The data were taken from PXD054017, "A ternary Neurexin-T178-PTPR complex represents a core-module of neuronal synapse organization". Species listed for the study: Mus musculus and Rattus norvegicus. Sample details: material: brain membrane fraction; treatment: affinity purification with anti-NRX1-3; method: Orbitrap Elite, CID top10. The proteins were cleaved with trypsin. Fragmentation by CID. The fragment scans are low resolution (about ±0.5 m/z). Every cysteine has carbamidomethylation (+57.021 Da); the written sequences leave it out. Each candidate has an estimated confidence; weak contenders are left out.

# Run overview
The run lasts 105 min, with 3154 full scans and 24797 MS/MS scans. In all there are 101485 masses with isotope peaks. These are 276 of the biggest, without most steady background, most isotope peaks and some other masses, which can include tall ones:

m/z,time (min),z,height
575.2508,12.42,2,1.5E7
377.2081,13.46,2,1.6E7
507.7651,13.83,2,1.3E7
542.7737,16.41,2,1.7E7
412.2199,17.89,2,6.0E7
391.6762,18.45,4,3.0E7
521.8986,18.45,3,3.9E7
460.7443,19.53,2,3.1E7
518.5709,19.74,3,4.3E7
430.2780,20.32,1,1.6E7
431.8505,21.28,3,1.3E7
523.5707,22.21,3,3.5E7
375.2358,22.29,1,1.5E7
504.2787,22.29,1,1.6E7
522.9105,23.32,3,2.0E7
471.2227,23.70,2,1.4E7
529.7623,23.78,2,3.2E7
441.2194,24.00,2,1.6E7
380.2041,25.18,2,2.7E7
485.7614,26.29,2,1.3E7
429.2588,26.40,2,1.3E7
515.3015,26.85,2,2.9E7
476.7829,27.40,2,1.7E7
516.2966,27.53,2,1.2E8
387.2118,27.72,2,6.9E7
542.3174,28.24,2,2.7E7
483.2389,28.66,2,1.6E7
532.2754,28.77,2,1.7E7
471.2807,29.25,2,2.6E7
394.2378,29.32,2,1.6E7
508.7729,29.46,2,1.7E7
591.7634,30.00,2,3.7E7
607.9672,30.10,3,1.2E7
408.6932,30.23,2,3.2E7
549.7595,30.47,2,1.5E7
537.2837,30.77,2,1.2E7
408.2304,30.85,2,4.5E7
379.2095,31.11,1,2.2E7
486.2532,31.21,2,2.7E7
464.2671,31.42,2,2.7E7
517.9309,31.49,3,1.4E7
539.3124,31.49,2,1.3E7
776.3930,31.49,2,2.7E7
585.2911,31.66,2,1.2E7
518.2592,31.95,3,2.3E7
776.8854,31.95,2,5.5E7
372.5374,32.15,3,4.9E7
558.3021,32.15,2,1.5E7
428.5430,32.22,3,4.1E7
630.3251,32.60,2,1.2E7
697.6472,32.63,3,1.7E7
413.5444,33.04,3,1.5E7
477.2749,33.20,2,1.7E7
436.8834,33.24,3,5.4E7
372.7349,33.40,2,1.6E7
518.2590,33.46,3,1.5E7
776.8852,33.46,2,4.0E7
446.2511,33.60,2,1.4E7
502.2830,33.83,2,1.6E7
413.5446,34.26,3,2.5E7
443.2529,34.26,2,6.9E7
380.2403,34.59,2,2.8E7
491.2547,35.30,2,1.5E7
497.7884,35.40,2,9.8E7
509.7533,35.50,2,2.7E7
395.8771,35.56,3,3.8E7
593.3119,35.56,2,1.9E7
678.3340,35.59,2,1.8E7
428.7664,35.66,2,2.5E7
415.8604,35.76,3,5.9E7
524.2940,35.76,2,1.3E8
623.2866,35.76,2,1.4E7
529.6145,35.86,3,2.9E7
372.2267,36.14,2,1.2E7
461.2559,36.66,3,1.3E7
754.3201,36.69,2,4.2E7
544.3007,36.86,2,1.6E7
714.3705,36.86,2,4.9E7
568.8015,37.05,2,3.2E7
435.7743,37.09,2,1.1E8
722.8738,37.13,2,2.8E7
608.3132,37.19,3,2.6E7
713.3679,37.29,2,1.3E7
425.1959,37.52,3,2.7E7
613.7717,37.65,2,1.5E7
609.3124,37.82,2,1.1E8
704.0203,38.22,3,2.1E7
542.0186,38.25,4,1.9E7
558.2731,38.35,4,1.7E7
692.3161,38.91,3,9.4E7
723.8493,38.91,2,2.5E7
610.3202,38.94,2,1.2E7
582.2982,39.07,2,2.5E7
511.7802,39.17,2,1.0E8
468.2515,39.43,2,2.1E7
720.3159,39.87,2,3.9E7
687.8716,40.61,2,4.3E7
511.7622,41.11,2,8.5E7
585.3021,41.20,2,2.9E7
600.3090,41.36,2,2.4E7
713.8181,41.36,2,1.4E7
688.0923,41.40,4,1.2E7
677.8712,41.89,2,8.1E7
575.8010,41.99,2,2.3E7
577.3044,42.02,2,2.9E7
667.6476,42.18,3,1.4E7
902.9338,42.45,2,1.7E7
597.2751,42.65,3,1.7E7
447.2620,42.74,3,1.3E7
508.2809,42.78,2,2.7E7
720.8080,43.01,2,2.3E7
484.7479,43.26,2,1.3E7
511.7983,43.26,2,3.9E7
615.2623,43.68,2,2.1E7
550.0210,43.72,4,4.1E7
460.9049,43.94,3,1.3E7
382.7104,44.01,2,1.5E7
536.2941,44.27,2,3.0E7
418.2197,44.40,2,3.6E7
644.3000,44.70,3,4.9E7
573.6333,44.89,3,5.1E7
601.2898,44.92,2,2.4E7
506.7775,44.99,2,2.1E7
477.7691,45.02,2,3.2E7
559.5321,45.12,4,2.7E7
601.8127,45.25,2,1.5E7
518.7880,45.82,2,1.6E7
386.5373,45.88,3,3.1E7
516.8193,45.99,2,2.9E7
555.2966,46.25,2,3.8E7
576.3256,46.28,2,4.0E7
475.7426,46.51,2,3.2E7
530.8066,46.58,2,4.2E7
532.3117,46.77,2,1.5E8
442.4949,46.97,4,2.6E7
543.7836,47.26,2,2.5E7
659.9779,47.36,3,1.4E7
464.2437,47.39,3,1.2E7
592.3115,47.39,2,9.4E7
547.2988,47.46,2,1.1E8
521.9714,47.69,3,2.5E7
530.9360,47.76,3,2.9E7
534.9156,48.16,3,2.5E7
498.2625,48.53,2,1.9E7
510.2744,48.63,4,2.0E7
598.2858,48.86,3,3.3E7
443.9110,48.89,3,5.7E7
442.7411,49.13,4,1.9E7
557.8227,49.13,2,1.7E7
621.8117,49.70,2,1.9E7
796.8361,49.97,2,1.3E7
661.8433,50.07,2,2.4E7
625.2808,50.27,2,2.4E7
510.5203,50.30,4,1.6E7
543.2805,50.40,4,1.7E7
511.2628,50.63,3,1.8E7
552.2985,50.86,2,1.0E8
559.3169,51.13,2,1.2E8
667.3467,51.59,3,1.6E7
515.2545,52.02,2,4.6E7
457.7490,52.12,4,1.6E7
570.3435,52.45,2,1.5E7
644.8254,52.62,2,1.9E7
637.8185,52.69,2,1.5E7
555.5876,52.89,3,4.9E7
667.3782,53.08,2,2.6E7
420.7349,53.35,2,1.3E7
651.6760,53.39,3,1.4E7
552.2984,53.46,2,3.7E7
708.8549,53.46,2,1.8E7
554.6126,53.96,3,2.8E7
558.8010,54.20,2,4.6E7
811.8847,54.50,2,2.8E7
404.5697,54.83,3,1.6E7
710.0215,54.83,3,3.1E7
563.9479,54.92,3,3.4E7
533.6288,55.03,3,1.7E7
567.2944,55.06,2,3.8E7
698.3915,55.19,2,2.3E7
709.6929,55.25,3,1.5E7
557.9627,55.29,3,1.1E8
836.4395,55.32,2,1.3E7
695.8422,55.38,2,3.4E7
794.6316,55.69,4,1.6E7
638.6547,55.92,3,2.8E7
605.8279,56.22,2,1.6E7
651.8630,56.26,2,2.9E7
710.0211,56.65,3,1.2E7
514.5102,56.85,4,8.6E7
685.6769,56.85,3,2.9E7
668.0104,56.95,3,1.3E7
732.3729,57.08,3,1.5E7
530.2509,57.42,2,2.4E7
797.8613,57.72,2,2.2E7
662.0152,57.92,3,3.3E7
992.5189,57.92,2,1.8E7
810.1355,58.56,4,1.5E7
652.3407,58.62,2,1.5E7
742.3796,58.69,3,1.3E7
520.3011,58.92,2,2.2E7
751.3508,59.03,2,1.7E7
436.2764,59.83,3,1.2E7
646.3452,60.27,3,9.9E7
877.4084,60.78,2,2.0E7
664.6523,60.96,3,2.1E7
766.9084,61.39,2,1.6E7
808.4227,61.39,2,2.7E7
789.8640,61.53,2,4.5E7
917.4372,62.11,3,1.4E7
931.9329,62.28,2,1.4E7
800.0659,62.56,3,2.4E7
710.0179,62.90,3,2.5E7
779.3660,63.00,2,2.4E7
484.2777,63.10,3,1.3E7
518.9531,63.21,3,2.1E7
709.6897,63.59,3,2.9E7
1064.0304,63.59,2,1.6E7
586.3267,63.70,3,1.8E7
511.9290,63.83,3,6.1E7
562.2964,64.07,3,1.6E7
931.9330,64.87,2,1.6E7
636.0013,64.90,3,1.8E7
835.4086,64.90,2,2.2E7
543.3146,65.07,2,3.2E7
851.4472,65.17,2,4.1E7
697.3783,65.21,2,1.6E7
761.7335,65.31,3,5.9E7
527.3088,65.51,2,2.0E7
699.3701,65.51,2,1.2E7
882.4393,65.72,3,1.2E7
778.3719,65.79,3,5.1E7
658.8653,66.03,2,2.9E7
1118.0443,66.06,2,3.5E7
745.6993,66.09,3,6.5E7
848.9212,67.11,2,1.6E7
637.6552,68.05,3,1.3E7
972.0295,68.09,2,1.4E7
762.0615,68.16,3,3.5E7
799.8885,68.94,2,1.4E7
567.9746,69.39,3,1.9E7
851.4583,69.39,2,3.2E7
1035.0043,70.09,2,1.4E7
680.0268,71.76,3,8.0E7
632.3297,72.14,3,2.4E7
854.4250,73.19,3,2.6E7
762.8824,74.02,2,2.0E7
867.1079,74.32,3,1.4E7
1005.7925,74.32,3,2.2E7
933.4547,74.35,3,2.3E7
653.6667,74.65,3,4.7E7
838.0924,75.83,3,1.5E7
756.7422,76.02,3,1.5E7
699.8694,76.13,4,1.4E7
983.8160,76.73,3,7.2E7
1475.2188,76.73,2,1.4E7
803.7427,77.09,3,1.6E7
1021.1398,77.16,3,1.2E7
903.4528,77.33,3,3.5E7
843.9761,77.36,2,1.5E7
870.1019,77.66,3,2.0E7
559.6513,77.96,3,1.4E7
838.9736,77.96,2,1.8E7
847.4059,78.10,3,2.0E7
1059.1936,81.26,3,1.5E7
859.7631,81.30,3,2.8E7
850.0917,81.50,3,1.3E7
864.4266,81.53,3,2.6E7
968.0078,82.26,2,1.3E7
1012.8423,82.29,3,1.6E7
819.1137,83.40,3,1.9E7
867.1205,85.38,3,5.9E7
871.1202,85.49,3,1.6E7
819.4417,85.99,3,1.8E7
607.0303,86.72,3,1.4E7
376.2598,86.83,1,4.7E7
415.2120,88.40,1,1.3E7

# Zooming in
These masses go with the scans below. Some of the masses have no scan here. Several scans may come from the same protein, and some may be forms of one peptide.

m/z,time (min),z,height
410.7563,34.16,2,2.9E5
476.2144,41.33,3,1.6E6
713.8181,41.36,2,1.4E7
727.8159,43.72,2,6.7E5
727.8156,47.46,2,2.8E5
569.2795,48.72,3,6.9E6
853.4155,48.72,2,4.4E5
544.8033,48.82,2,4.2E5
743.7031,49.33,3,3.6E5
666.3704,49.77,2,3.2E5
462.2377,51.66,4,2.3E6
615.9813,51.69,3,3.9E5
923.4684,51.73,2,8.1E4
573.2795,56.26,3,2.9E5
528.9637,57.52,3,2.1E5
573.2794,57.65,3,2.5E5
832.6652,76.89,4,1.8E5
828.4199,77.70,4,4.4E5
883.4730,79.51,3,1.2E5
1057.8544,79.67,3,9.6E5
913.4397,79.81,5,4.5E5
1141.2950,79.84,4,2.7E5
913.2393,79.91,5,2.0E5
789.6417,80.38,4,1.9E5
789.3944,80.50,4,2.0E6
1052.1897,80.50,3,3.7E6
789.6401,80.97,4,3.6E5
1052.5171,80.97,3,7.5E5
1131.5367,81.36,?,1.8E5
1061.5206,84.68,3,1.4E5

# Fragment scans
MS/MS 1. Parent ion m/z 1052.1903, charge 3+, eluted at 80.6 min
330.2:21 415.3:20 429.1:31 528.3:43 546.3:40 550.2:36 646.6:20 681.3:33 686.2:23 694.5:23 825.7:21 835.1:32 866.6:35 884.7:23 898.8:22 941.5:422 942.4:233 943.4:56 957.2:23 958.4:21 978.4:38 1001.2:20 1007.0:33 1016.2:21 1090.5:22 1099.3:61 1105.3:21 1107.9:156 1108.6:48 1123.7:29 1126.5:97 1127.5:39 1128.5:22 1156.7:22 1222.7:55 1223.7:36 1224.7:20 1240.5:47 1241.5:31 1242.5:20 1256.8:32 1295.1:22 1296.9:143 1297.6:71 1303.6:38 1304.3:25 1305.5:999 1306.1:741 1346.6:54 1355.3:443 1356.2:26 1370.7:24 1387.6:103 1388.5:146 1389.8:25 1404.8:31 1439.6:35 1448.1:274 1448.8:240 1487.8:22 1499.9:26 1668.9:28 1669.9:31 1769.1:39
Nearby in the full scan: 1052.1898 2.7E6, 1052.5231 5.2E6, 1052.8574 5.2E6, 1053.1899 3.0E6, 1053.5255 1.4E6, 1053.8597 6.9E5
Identified fragments:
y4	550.2
y5 +M	681.3
y7 +PY	941.5
y9 +GQ	1126.5
y10 +N	1240.5
y11 +F	1387.6
y11++	694.5
y22++	1256.8
y23++ +P	1305.5
y26++ +SVV	1448.1
b5	546.3
b16	1668.9
b16++	835.1
b17++ +V	884.7
b21++	1107.9
y11-NH3	1370.7
y23-NH3++	1296.9
b3-H2O	330.2
b5-H2O	528.3
y7 isotope	942.4
y9 isotope	1127.5
y10 isotope	1241.5
b16 isotope	1669.9
Top candidate: FISVVPSNFIGHLSGLVFNGQPYMDQCK
Certainty: good

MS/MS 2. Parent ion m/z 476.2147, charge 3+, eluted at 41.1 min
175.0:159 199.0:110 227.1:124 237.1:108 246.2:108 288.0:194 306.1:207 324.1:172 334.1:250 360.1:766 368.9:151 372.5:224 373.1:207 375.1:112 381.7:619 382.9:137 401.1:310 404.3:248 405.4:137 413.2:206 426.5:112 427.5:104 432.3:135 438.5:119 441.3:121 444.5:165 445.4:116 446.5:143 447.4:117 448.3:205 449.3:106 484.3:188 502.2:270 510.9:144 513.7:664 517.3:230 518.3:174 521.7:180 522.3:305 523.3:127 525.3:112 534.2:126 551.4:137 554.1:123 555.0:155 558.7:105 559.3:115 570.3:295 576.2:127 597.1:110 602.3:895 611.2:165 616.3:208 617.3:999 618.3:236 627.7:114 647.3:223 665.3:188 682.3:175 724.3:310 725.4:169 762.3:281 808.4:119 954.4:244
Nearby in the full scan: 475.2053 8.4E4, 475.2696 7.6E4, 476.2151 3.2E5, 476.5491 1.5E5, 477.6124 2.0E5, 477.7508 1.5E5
Identified fragments:
y1 +R	175.0
y2 +A	246.2
y3 +N	360.1
y4++ +L	237.1
y5 +E	602.3
y6 +C	762.3
y6++	381.7
y8++ +TY	513.7
y9++ +I	570.3
y10++ +D	627.7
b3 +DGD	288.0
b4 +I	401.1
b5 +T	502.2
b6 +Y	665.3
b7++ +C	413.2
b8 +E	954.4
b9++ +L	534.2
b7-H2O++	404.3
Top candidate: DGDITYCELNAR
Certainty: firm

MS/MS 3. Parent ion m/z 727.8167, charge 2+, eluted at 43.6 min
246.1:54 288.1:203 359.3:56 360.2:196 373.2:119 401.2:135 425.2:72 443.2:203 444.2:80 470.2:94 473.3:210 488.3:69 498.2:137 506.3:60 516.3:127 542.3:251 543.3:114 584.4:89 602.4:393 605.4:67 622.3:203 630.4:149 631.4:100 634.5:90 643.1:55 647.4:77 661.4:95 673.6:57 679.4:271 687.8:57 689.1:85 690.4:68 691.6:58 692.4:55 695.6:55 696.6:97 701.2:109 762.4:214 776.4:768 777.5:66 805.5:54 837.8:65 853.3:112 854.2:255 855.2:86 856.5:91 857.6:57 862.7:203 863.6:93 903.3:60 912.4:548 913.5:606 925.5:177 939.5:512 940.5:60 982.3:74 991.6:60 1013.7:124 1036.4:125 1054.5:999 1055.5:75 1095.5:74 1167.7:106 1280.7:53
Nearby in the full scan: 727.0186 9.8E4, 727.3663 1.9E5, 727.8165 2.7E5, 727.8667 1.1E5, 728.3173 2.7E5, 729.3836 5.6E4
Compared with scan 2, the neutral mass is about 28.00 Da heavier. Recurring here: scan 2's b3, b4, y2, y3, y5 and y6. Shifted by that mass: scan 2's b8 to 982.3.
Identified fragments:
y2 +AR	246.1
y3 +N	360.2
y4 +L	473.3
y5 +E	602.4
y6 +C	762.4
y7 +Y	925.5
y8 +T(fo)	1054.5
y9 +I	1167.7
b3 +DGD	288.1
b4 +I	401.2
b7 +T(fo)YC	853.3
b8 +E	982.3
b9 +L	1095.5
b11 +NA	1280.7
y8-H2O	1036.4
y11-H2O++	661.4
a4	373.2
y5-H2O or y9++	584.4
y8 isotope	1055.5
Top candidate: DGDIT(fo)YCELNAR
Certainty: good

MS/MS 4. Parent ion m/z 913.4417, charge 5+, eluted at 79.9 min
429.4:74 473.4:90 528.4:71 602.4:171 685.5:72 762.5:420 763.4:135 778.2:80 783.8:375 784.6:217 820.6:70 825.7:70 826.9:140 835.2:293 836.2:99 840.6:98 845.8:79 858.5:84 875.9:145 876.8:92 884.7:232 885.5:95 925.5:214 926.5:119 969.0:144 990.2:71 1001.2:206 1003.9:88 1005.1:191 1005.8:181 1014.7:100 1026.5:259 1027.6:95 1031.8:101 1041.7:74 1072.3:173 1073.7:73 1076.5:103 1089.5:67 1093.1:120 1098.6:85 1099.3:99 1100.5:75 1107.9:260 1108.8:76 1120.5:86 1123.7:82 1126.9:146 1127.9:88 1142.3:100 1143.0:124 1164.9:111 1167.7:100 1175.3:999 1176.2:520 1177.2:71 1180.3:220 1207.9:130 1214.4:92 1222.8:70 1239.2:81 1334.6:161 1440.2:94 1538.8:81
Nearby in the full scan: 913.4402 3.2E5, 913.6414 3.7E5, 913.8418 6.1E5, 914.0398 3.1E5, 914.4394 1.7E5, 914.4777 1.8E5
Identified fragments:
y4	473.4
y5 +E	602.4
y6 +C	762.5
y7 +Y	925.5
y8 +T	1026.5
y19++	1175.3
y20++ +Q	1239.2
y21+++ +G	845.8
b16++	835.2
b17++ +V	884.7
b21++	1107.9
b31+++	1142.3
b4-H2O	429.4
b5-H2O	528.4
y6 isotope	763.4
y7 isotope	926.5
y8 isotope	1027.6
Top candidate: FISVVPSNFIGHLSGLVFNGQPYMDQCKDGDITYCELNAR isolated at M+1
Certainty: fair
Other candidates: FISVVPSNFIGHLSGLVFN(deam)GQPYMDQCKDGDITYCELNAR, speculative

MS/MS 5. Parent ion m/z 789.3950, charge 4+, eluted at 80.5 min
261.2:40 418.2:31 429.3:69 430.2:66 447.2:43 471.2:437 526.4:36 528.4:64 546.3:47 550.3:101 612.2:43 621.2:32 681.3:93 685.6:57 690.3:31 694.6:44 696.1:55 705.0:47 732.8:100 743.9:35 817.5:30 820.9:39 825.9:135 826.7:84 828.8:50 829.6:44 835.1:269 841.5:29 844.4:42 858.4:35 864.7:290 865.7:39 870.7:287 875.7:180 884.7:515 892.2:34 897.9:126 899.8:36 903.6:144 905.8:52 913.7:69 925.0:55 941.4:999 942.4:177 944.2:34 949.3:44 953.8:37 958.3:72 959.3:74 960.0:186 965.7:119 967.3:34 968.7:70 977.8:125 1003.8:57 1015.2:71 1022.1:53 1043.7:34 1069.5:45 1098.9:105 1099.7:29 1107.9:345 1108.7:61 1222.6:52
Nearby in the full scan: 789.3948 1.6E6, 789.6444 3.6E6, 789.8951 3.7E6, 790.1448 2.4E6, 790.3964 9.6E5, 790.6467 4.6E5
Same neutral mass as scan 1, in a different charge state and at about the same time. Shared peaks include that scan's b5, b16++, b17++, b21++, y4, y5 and y7.
Identified fragments:
y4	550.3
y5 +M	681.3
y7 +PY	941.4
y7++	471.2
y8 +Q	1069.5
y14++	828.8
y23+++	870.7
y24+++ +V	903.6
y26+++ +SV	965.7
b2 +FI	261.2
b4 +SV	447.2
b5 +V	546.3
b16++	835.1
b17++ +V	884.7
b19++ +FN	1015.2
b20++ +G	1043.7
b21++ +Q	1107.9
y3-NH3	418.2
b4-H2O	429.3
b5-H2O	528.4
b16-H2O++	825.9
b17-H2O++	875.7
y24-H2O+++ or y24-NH3+++	897.9
y7 isotope	942.4
Top candidate: FISVVPSNFIGHLSGLVFNGQPYMDQCK
Certainty: good

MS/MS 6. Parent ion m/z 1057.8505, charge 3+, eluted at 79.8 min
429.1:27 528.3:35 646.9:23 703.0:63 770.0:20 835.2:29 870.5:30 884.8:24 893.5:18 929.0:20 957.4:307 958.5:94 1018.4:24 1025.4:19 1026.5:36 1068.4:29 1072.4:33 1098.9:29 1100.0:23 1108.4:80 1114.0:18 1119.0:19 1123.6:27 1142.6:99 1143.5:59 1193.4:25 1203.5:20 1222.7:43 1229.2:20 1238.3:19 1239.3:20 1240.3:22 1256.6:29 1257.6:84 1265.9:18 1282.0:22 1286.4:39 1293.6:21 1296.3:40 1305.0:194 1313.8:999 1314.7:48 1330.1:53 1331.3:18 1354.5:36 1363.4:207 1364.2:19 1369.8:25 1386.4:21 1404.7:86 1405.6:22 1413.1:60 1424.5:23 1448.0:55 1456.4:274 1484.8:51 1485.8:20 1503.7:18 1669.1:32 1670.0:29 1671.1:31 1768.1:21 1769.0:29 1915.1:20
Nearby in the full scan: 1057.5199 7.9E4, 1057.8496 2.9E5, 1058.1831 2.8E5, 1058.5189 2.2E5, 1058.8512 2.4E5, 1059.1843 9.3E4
Relative to scan 1, the neutral mass is about 16.98 Da heavier. Recurring here: scan 1's b16, b16++, b17++ and b21++. Shifted by that mass, divided by the ion's charge: scan 1's y10 to 1257.6, y11 to 1404.7, y11++ to 703.0, y23++ to 1313.8, y26++ to 1456.4.
Identified fragments:
y7	957.4
y9 +GQ	1142.6
y10 +N(deam)	1257.6
y11 +F	1404.7
y11++	703.0
y12 +V	1503.7
y23++	1313.8
y24++ +V	1363.4
y26++ +SV	1456.4
b16	1669.1
b16++	835.2
b17 +V	1768.1
b17++	884.8
b18 +F	1915.1
b21++ +N(deam)GQ	1108.4
b5-H2O	528.3
y23-H2O++ or y23-NH3++	1305.0
y7 isotope	958.5
y9 isotope	1143.5
y11 isotope	1405.6
b16 isotope	1670.0
Top candidate: FISVVPSNFIGHLSGLVFN(deam)GQPYM(ox)DQCK
Certainty: fair
Other candidates: FISVVPSNFIGHLSGLVFNGQ(deam)PYM(ox)DQCK, speculative

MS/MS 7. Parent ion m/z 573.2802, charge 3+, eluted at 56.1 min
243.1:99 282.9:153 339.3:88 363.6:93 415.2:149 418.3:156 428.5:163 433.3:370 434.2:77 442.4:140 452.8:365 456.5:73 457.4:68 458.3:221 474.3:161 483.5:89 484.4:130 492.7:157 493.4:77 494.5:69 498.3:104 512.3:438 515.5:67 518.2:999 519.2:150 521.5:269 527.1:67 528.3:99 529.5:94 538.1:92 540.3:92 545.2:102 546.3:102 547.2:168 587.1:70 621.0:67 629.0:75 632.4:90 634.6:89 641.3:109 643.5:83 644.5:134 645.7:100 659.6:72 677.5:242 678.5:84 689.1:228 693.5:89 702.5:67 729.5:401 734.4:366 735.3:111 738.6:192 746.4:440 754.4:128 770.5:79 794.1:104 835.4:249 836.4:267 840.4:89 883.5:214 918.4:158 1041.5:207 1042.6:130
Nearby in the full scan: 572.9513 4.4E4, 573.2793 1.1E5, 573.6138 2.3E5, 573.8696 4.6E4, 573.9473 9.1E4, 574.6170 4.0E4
Identified fragments:
y3 +T(fo)ER	433.3
y5 +IM	677.5
y5++	339.3
y6 +G	734.4
y7 +T	835.4
y7++	418.3
y12++	738.6
b2 +LE	243.1
b5 +FHN	641.3
b6 +I	754.4
b7 +E	883.5
b7++	442.4
b9 +TG	1041.5
b9++	521.5
b11++ +IM	643.5
y4-NH3	547.2
y12-H2O++	729.5
b9-H2O++	512.3
b8++ or y12+++	492.7
y3 isotope	434.2
y5 isotope	678.5
y6 isotope	735.3
b9 isotope	1042.6
Top candidate: LEFHNIETGIMT(fo)ER
Certainty: good

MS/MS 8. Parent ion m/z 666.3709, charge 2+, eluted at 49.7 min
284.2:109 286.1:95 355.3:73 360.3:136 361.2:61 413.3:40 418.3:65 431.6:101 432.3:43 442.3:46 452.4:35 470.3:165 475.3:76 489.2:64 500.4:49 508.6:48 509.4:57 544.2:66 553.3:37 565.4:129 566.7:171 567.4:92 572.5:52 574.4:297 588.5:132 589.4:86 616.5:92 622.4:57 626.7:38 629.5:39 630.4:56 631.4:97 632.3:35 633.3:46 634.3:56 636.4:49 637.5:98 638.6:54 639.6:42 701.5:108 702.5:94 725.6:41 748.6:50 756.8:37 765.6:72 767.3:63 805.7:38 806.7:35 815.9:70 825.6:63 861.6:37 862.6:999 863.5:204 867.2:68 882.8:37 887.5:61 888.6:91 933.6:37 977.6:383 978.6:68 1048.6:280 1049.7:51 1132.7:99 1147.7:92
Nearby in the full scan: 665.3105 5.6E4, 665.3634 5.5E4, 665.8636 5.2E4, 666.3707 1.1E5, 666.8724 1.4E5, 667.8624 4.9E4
Identified fragments:
y3 +KS(fo)R	418.3
y4 +F	565.4
y6 +VT	765.6
y7 +P	862.6
y8 +D	977.6
y9 +A	1048.6
y10 +V	1147.7
y10++	574.4
b3 +AIV	284.2
b4 +A	355.3
b5 +D	470.3
b6 +P	567.4
y6-NH3	748.6
b5-H2O	452.4
a5	442.3
y7 isotope	863.5
y8 isotope	978.6
y9 isotope	1049.7
Top candidate: AIVADPVTFKS(fo)R
Certainty: fair
Other candidates: AIVADPVTFK(fo)SR, speculative

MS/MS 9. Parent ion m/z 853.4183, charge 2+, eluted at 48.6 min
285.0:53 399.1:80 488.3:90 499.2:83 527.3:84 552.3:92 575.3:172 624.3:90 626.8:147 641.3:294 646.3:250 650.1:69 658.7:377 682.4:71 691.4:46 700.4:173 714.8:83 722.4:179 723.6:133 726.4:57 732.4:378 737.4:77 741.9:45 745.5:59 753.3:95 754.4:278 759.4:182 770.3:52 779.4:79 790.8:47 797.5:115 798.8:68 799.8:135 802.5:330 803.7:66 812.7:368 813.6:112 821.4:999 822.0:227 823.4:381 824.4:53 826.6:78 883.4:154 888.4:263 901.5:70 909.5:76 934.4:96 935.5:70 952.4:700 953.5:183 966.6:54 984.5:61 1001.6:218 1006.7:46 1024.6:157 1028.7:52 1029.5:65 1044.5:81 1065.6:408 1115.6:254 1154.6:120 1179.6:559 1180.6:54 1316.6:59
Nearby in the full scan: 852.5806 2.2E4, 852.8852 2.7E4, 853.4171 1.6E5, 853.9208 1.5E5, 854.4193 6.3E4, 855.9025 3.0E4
Compared with scan 7, the neutral mass is about 12.00 Da lighter. Recurring here: scan 7's b5, b6 and b7. Shifted by that mass, divided by the ion's charge: that scan's y6 to 722.4, y7 to 823.4, y12++ to 732.4.
Identified fragments:
y4	552.3
y6 +GI	722.4
y7 +T	823.4
y8 +E	952.4
y9 +I	1065.6
y10 +N	1179.6
y11 +H	1316.6
y11++	658.7
y12++ +F	732.4
b4	527.3
b5 +N	641.3
b6 +I	754.4
b7 +E	883.4
b8 +T	984.5
b10 +GI	1154.6
y8-H2O	934.4
b5-NH3	624.3
b6-NH3	737.4
b8-H2O	966.6
b9-NH3	1024.6
a4	499.2
a6	726.4
y7 isotope	824.4
y8 isotope	953.5
y10 isotope	1180.6
Top candidate: LEFHNIETGIM(ox)TER
Certainty: firm

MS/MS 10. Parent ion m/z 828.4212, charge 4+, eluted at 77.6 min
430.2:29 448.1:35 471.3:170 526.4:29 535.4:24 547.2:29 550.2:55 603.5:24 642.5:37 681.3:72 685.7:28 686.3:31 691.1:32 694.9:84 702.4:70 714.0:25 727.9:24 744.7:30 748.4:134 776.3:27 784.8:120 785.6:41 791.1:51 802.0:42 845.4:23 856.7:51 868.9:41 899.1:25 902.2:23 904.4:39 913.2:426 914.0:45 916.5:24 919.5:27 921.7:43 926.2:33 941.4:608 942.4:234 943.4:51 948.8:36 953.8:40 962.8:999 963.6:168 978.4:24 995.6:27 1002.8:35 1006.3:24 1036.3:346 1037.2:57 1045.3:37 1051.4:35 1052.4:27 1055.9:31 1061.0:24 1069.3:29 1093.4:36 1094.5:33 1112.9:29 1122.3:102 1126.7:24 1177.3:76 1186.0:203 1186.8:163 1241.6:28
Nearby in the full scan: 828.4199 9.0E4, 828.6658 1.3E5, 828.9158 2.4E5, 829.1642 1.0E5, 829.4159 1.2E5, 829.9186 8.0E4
Relative to scan 5, this peptide measures about 156.10 Da heavier. Shared peaks include scan 5's y4, y5, y7, y7++ and y8. Moved by the same mass, divided by the ion's charge: scan 5's b4 to 603.5 (b5 here), b5 to 702.4 (b6 here), b16++ to 913.2 (b17++ here), b17++ to 962.8 (b18++ here), b21++ to 1186.0 (b22++ here).
Identified fragments:
y4	550.2
y5 +M	681.3
y7 +PY	941.4
y7++	471.3
y8 +Q	1069.3
b5	603.5
b6 +V	702.4
b14++	784.8
b16++ +SG	856.7
b17++ +L	913.2
b18++ +V	962.8
b19++ +F	1036.3
b21+++ +NG	748.4
b22++ +Q	1186.0
y8-H2O	1051.4
y7 isotope	942.4
Top candidate: RFISVVPSNFIGHLSGLVFNGQPYMDQCK
Certainty: firm

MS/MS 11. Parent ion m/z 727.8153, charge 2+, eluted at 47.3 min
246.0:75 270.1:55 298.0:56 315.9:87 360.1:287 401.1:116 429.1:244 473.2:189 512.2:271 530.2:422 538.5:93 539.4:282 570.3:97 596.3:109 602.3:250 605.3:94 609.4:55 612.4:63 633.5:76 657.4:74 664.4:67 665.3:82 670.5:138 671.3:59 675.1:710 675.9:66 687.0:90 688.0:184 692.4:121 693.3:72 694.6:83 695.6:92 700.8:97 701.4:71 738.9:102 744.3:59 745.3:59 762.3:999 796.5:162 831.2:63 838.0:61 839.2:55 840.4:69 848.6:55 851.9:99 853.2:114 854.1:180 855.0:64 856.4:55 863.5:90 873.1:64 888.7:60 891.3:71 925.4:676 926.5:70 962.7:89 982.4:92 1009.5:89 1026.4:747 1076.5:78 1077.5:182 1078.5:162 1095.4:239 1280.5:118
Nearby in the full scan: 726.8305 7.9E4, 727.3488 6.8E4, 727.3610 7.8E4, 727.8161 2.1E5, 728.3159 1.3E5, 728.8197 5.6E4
Same precursor as scan 3, but 4 min later. A modification may sit on another residue here, which would move the fragments between the two sites. The peaks in common include that scan's b9, b11, y2, y3, y4, y5, y6 and y7.
Identified fragments:
y2 +AR	246.0
y3 +N	360.1
y4 +L	473.2
y5 +E	602.3
y6 +C	762.3
y7 +Y	925.4
y8 +T	1026.4
y9++ +I	570.3
b3 +(fo)-DGD	315.9
b4 +I	429.1
b5 +T	530.2
b7 +YC	853.2
b8 +E	982.4
b9 +L	1095.4
b11 +NA	1280.5
y6-H2O	744.3
y6-NH3	745.3
y8-NH3	1009.5
b3-H2O	298.0
b5-H2O	512.2
b9-H2O	1077.5
a4	401.1
a6	665.3
y7 isotope	926.5
Top candidate: (fo)-DGDITYCELNAR
Certainty: good

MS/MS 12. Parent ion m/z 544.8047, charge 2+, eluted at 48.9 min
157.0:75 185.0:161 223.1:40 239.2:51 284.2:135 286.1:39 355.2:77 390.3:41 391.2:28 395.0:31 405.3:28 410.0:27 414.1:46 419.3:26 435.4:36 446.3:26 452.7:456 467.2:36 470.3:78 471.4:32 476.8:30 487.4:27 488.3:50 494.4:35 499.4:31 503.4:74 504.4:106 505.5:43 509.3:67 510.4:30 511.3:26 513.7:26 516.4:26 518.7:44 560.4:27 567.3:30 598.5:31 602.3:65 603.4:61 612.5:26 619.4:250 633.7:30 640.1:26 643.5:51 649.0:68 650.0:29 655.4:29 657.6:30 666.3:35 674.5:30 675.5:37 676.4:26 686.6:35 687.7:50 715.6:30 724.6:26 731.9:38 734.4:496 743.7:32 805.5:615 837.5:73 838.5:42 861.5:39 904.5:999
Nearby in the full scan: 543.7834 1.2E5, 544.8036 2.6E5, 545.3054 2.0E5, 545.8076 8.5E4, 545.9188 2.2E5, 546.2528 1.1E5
Identified fragments:
y5	619.4
y6 +D	734.4
y7 +A	805.5
y8 +V	904.5
y8++	452.7
b2 +AI	185.0
b3 +V	284.2
b4 +A	355.2
b5 +D	470.3
b6 +P	567.3
b7 +V	666.3
y3-H2O	405.3
y4-H2O	504.4
y5-NH3	602.3
b5 isotope	471.4
y4-H2O isotope	505.5
Top candidate: AIVADPVT(fo)FK
Certainty: good

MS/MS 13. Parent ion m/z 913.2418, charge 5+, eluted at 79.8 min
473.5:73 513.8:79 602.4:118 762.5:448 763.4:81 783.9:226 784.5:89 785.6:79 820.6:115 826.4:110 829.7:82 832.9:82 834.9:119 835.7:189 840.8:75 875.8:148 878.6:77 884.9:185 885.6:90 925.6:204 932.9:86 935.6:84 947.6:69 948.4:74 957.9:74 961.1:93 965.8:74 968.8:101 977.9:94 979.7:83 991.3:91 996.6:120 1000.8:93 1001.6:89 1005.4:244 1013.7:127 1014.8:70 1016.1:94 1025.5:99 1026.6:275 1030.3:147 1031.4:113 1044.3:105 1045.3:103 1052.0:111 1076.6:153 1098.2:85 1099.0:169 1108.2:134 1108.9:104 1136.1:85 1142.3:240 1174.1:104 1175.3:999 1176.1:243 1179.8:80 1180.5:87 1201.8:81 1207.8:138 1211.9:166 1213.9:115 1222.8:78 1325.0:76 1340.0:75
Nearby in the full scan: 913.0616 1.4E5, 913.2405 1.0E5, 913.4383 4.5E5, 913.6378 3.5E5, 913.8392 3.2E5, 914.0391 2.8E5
Relative to scan 5, this peptide measures about 1407.62 Da heavier. Recurring here: that scan's b17++. Moved by the same mass, divided by the ion's charge: scan 5's y7++ to 1175.3 (y19++ here), y23+++ to 1340.0 (y35+++ here).
Identified fragments:
y4	473.5
y5 +E	602.4
y6 +C	762.5
y7 +Y	925.6
y8 +T	1026.6
y8++	513.8
y16++	979.7
y19++ +PYM	1175.3
y22++ +NGQ	1325.0
y24+++ +VF	965.8
y35+++	1340.0
b17++	884.9
b32+++	1179.8
y6 isotope	763.4
Top candidate: FISVVPSNFIGHLSGLVFNGQPYMDQCKDGDITYCELNAR
Certainty: good

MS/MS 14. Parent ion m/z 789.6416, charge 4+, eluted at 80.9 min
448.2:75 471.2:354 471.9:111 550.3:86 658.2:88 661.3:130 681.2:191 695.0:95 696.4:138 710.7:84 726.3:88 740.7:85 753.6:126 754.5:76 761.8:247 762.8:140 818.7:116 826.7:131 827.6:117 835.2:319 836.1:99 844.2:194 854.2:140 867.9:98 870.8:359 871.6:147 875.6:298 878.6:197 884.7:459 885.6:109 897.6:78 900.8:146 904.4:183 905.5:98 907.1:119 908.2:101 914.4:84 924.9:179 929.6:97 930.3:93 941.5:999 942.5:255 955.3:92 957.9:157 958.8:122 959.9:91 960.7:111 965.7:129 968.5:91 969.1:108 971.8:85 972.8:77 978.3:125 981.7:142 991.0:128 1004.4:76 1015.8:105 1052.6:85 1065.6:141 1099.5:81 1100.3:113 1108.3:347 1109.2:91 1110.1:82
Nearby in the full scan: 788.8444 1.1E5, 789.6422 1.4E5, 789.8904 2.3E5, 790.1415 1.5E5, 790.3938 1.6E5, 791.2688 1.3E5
Compared with scan 5, the neutral mass is about 0.99 Da heavier. The peaks in common include that scan's b16++, b17++, b21++, y4, y5, y7, y7++ and y23+++.
Identified fragments:
y4	550.3
y5 +M	681.2
y6 +Y	844.2
y7 +P	941.5
y7++	471.2
y16++	929.6
y23+++	870.8
b16++	835.2
b17++ +V	884.7
b18++ +F	957.9
b19++ +N(deam)	1015.8
b21++ +GQ	1108.3
y7 isotope	942.5
Top candidate: FISVVPSNFIGHLSGLVFN(deam)GQPYMDQCK
Certainty: fair

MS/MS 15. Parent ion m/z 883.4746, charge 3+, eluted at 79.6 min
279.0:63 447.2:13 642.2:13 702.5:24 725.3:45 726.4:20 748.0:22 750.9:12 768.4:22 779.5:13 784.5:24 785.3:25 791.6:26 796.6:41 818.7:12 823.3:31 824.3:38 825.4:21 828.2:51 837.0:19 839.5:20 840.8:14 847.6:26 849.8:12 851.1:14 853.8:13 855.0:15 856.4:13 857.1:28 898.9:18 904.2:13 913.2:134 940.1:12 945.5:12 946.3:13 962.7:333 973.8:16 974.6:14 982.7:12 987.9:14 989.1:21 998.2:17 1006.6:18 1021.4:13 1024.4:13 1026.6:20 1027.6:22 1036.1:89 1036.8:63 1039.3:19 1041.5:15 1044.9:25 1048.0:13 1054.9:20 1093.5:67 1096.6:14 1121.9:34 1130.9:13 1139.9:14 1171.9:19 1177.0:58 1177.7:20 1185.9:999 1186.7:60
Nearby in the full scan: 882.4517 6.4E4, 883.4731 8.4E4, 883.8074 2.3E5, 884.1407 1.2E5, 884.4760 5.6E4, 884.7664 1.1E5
Against scan 10, the neutral mass is about 662.25 Da lighter. Recurring here: that scan's b6, b14++, b17++, b18++, b19++ and b22++. Shifted by that mass: that scan's y7 to 279.0 (y2 here).
Identified fragments:
y2 +PY	279.0
y6	725.3
y7 +V	824.3
b6	702.5
b14++	784.5
b15++ +S	828.2
b17++ +GL	913.2
b18++ +V	962.7
b19++ +F	1036.1
b21++ +NG	1121.9
b22++ +Q	1185.9
b16-H2O++	847.6
y6 isotope	726.4
y7 isotope	825.4
Top candidate: RFISVVPSNFIGHLSGLVFNGQPY
Certainty: firm

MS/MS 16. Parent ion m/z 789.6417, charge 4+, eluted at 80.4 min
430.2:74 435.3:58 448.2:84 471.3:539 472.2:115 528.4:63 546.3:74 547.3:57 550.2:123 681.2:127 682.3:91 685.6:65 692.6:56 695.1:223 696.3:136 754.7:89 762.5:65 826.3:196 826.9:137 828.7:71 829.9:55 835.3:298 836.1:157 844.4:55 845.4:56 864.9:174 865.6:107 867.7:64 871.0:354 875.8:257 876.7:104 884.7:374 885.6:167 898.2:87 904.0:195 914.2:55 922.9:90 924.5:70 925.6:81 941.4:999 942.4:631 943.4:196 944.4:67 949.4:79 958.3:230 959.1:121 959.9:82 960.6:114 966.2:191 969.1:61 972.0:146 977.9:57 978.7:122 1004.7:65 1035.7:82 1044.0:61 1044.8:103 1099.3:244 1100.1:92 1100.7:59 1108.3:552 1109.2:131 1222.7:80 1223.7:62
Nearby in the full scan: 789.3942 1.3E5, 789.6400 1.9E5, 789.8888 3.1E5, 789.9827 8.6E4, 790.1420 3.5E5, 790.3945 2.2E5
Identified fragments:
y3 +QCK	435.3
y4 +D	550.2
y5 +M	681.2
y6 +Y	844.4
y7 +P	941.4
y7++	471.3
y23+++	871.0
y24+++ +V	904.0
b5	546.3
b8 +PSN(deam)	845.4
b17++	884.7
b20++ +FNG	1044.0
b21++ +Q	1108.3
b5-H2O	528.4
y7 isotope	942.4
Top candidate: FISVVPSN(deam)FIGHLSGLVFNGQPYMDQCK
Certainty: speculative
Other candidates: FISVVPSNFIGHLSGLVFN(deam)GQPYMDQCK, speculative

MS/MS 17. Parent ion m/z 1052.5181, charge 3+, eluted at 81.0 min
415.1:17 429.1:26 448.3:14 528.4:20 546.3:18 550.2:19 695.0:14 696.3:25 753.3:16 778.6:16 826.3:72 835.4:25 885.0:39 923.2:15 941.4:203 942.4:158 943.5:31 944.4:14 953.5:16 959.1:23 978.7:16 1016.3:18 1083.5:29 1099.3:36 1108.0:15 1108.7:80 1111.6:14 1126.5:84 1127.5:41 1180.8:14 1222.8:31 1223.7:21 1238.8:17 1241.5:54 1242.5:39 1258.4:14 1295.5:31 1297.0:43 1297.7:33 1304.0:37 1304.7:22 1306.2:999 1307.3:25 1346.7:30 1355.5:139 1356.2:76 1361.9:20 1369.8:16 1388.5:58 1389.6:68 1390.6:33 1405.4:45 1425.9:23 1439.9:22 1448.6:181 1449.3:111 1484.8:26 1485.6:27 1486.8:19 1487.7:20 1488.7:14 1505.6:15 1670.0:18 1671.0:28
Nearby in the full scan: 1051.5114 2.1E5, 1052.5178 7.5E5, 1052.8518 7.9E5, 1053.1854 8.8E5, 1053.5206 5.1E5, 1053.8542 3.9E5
Identified fragments:
y7	941.4
y9 +GQ	1126.5
y10 +N(deam)	1241.5
y11 +F	1388.5
y24++	1355.5
y26++ +SV	1448.6
b4-H2O	429.1
b5-H2O	528.4
y9 isotope	1127.5
y10 isotope	1242.5
Top candidate: FISVVPSNFIGHLSGLVFN(deam)GQPYMDQCK
Certainty: fair

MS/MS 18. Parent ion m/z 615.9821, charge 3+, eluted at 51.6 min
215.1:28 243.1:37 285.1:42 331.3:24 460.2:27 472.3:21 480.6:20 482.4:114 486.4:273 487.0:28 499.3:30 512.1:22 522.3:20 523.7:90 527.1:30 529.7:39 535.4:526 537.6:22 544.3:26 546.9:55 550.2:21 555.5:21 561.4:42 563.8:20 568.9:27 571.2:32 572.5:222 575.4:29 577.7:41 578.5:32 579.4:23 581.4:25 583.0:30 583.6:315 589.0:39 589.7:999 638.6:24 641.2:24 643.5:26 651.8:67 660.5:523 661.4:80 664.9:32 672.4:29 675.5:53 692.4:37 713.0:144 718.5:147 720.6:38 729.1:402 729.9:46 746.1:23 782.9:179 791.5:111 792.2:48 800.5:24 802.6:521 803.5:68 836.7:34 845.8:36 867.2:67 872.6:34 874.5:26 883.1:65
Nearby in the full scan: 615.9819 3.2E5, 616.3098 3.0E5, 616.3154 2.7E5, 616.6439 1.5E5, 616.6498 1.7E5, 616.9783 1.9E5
Compared with scan 7, the neutral mass is about 128.11 Da heavier. Recurring here: that scan's b2 and b5. Shifted by that mass, divided by the ion's charge: scan 7's y3 to 561.4 (y4 here), y7++ to 482.4 (y8++ here), y12++ to 802.6 (y13++ here).
Identified fragments:
y2 +RR	331.3
y3 +E	460.2
y4 +T	561.4
y5 +M	692.4
y8++ +TGI	482.4
y9++ +E	546.9
y11++ +NI	660.5
y12++ +H	729.1
y12+++	486.4
y13++ +F	802.6
y13+++	535.4
b2 +LE	243.1
b5 +FHN	641.2
y14-H2O+++	572.5
a2	215.1
Top candidate: LEFHNIETGIMTERR
Certainty: firm

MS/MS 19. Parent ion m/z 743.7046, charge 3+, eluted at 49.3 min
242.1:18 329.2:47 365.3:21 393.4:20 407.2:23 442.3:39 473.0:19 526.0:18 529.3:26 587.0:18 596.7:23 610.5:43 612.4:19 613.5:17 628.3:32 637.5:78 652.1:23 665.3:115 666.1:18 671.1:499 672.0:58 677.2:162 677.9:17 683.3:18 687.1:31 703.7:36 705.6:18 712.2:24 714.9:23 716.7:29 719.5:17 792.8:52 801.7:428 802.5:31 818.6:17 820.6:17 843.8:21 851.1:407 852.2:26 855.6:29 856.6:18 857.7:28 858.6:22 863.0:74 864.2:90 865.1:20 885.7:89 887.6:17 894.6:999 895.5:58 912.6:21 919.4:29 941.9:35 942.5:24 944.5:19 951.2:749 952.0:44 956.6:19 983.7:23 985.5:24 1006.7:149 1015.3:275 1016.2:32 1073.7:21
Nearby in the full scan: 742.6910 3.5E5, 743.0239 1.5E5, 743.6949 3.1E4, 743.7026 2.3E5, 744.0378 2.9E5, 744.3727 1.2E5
Identified fragments:
y10	1073.7
y12++ +TV	637.5
y13++ +V	687.1
y15++ +DN	801.7
y16++ +V	851.1
y17++ +S	894.6
y18++ +L	951.2
y19++ +Q	1015.3
y19+++	677.2
b3 +SLQ	329.2
b4 +L	442.3
y17-H2O++	885.7
b6-H2O	610.5
b17-H2O++	864.2
Top candidate: SLQLSVDNVTVEGQM(ox)AGAHTR
Certainty: firm

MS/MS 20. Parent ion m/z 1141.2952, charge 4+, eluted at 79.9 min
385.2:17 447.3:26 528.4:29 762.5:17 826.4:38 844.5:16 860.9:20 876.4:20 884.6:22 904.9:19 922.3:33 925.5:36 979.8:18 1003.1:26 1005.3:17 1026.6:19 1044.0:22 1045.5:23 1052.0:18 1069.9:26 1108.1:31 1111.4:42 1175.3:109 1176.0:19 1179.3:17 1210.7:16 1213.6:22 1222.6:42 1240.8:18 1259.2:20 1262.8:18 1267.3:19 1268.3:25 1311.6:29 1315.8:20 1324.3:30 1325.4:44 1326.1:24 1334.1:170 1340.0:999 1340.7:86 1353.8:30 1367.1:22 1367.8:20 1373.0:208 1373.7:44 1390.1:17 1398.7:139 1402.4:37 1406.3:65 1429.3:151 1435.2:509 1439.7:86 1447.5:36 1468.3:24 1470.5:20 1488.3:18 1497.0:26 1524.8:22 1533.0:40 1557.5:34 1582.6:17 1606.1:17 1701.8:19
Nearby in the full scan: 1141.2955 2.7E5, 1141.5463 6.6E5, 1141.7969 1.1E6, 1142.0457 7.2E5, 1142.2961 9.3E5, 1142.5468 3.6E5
The same neutral mass as scan 13, at another charge and at about the same time. Shared peaks include scan 13's b17++, y7, y19++ and y35+++.
Identified fragments:
y7	925.5
y11	1311.6
y19++	1175.3
y24++	1447.5
y26++ +GL	1533.0
y35+++	1340.0
y36+++ +V	1373.0
b4	447.3
b17++	884.6
b38+++	1439.7
b5-H2O	528.4
y35-NH3+++ or y35-H2O+++	1334.1
Top candidate: FISVVPSNFIGHLSGLVFNGQPYMDQCKDGDITYCELNAR
Certainty: good

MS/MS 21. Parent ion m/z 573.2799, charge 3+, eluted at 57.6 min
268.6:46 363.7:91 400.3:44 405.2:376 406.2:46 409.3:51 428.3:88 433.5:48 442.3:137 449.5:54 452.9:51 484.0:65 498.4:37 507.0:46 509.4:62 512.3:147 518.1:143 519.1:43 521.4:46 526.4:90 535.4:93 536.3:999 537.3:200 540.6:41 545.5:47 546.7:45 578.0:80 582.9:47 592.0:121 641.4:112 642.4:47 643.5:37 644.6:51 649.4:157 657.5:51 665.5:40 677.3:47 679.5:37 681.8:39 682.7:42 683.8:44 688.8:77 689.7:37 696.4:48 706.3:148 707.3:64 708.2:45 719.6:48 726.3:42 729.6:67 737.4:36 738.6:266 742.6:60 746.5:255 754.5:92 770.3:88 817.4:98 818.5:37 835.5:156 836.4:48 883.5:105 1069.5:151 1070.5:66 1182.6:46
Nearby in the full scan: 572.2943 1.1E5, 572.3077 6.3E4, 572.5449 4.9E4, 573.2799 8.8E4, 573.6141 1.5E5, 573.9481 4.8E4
Same precursor as scan 7. A modification may sit on another residue here, which would move the fragments between the two sites. The peaks in common include scan 7's b5, b6, b7, b7++, y7 and y12++.
Identified fragments:
y3 +TER	405.2
y4 +M	536.3
y4++	268.6
y5 +I	649.4
y6 +G	706.3
y7 +T(fo)	835.5
y12++	738.6
b5	641.4
b6 +I	754.5
b7 +E	883.5
b7++	442.3
b8++ +T(fo)	507.0
b9 +G	1069.5
b9++	535.4
b10 +I	1182.6
b10++	592.0
b11++ +M	657.5
y7-H2O	817.4
b6-NH3	737.4
b9-H2O++	526.4
y3 isotope	406.2
y4 isotope	537.3
b5 isotope	642.4
y6 isotope	707.3
y7-H2O isotope	818.5
y7 isotope	836.4
b9 isotope	1070.5
Top candidate: LEFHNIET(fo)GIMTER
Certainty: good

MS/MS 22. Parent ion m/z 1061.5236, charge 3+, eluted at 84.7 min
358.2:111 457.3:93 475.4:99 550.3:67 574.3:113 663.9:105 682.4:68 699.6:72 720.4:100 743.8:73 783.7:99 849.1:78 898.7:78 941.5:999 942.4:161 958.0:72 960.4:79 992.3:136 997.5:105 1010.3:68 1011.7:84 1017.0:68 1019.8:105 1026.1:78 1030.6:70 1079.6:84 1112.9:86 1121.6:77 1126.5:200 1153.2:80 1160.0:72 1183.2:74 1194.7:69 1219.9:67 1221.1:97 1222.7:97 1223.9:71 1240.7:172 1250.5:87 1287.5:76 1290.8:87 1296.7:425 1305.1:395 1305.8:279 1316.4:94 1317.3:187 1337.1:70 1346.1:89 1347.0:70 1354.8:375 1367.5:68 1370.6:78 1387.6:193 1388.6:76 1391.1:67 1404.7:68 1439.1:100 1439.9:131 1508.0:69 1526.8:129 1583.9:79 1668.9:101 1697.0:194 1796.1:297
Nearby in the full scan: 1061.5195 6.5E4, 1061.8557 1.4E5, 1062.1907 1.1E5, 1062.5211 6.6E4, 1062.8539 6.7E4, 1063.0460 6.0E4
Relative to scan 5, this peptide measures about 28.00 Da heavier. Recurring here: that scan's y4 and y7. Shifted by that mass, divided by the ion's charge: that scan's b4 to 475.4, b5 to 574.3, b16++ to 849.1, b17++ to 898.7, b21++ to 1121.6.
Identified fragments:
y4	550.3
y7 +PYM	941.5
y9 +GQ	1126.5
y10 +N	1240.7
y11 +F	1387.6
y17++	997.5
y18++ +G	1026.1
y23++	1305.1
y24++ +V	1354.8
b4	475.4
b5 +V	574.3
b9	1019.8
b12++ +IGH	663.9
b13 +L	1439.9
b13++	720.4
b14 +S	1526.8
b15 +G	1583.9
b16 +L	1697.0
b16++	849.1
b17 +V	1796.1
b17++	898.7
b21++	1121.6
b24++ +PYM	1317.3
b26++ +DQ	1439.1
y11-NH3	1370.6
y18-H2O++	1017.0
b3-H2O	358.2
b4-H2O	457.3
b15-H2O++	783.7
b21-H2O++	1112.9
y7 isotope	942.4
y11 isotope	1388.6
Top candidate: FIS(fo)VVPSNFIGHLSGLVFNGQPYMDQCK
Certainty: tentative
Other candidates: (fo)-FISVVPSNFIGHLSGLVFNGQPYMDQCK, speculative

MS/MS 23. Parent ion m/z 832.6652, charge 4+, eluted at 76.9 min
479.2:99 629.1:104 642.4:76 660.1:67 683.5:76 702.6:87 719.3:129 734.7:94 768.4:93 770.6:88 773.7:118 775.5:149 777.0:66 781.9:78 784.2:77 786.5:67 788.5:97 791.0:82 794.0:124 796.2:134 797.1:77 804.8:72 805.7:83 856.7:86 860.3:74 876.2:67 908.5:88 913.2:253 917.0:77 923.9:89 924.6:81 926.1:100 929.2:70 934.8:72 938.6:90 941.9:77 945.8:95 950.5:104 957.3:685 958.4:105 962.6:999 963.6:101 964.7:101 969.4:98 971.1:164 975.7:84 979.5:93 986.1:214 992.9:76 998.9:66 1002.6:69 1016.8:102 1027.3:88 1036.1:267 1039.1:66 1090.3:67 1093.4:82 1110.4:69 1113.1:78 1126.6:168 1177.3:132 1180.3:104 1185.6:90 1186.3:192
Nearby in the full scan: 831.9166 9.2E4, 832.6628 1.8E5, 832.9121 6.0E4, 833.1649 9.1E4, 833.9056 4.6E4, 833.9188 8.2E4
Compared with scan 10, this peptide measures about 16.98 Da heavier. The peaks in common include that scan's b16++, b17++, b18++, b19++ and b22++.
Identified fragments:
y6	860.3
y7 +P	957.3
y7++	479.2
b16++	856.7
b17++ +L	913.2
b18++ +V	962.6
b19++ +F	1036.1
b22++ +N(deam)GQ	1186.3
b19-H2O++	1027.3
b21-H2O++	1113.1
b22-H2O++	1177.3
y7 isotope	958.4
Top candidate: RFISVVPSNFIGHLSGLVFN(deam)GQPYM(ox)DQCK
Certainty: fair
Other candidates: RFISVVPSNFIGHLSGLVFNGQ(deam)PYM(ox)DQCK, speculative

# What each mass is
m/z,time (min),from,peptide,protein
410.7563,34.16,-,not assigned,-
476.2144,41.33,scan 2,DGDITYCELNAR,Nrxn2
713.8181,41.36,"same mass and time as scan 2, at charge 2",DGDITYCELNAR,Nrxn2
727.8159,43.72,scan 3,DGDIT(fo)YCELNAR,Nrxn2
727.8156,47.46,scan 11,(fo)-DGDITYCELNAR,Nrxn2
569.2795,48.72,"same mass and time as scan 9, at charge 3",LEFHNIETGIM(ox)TER,Nrxn2
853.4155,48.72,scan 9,LEFHNIETGIM(ox)TER,Nrxn2
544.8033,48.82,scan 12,AIVADPVT(fo)FK,Nrxn2
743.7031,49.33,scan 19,SLQLSVDNVTVEGQM(ox)AGAHTR,Nrxn2
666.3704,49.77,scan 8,AIVADPVTFKS(fo)R (site uncertain),Nrxn2
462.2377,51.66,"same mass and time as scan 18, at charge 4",LEFHNIETGIMTERR,Nrxn2
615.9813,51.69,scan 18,LEFHNIETGIMTERR,Nrxn2
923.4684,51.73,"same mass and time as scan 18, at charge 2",LEFHNIETGIMTERR,Nrxn2
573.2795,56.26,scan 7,LEFHNIETGIMT(fo)ER,Nrxn2
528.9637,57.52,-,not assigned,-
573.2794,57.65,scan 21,LEFHNIET(fo)GIMTER,Nrxn2
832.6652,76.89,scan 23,RFISVVPSNFIGHLSGLVFN(deam)GQPYM(ox)DQCK (site uncertain),Nrxn2
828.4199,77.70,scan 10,RFISVVPSNFIGHLSGLVFNGQPYMDQCK,Nrxn2
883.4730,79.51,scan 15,RFISVVPSNFIGHLSGLVFNGQPY,Nrxn2
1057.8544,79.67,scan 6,FISVVPSNFIGHLSGLVFN(deam)GQPYM(ox)DQCK (site uncertain),Nrxn2
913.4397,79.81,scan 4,FISVVPSNFIGHLSGLVFNGQPYMDQCKDGDITYCELNAR isolated at M+1 (uncertain),Nrxn2
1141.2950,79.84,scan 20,FISVVPSNFIGHLSGLVFNGQPYMDQCKDGDITYCELNAR,Nrxn2
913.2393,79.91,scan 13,FISVVPSNFIGHLSGLVFNGQPYMDQCKDGDITYCELNAR,Nrxn2
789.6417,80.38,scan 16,FISVVPSN(deam)FIGHLSGLVFNGQPYMDQCK (only a guess),"Nrxn2, if the peptide is right"
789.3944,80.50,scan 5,FISVVPSNFIGHLSGLVFNGQPYMDQCK,Nrxn2
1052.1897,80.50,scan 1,FISVVPSNFIGHLSGLVFNGQPYMDQCK,Nrxn2
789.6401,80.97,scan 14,FISVVPSNFIGHLSGLVFN(deam)GQPYMDQCK (uncertain),"Nrxn2, if the peptide is right"
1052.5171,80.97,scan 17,FISVVPSNFIGHLSGLVFN(deam)GQPYMDQCK (uncertain),"Nrxn2, if the peptide is right"
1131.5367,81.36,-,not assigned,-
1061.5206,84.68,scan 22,FIS(fo)VVPSNFIGHLSGLVFNGQPYMDQCK (uncertain),"Nrxn2, if the peptide is right"

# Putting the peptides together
- Scans 1, 2, 3, 4, 5, 6, 7, 8, 9, 10, 11, 12, 13, 15, 18, 19, 20, 21 and 23: 10 peptides of Neurexin-2 (Nrxn2, E9Q7X7). These scans cover residues 834-909 and 914-925 of its 1710 residues. Scans 14, 16, 17 and 22 may belong here too.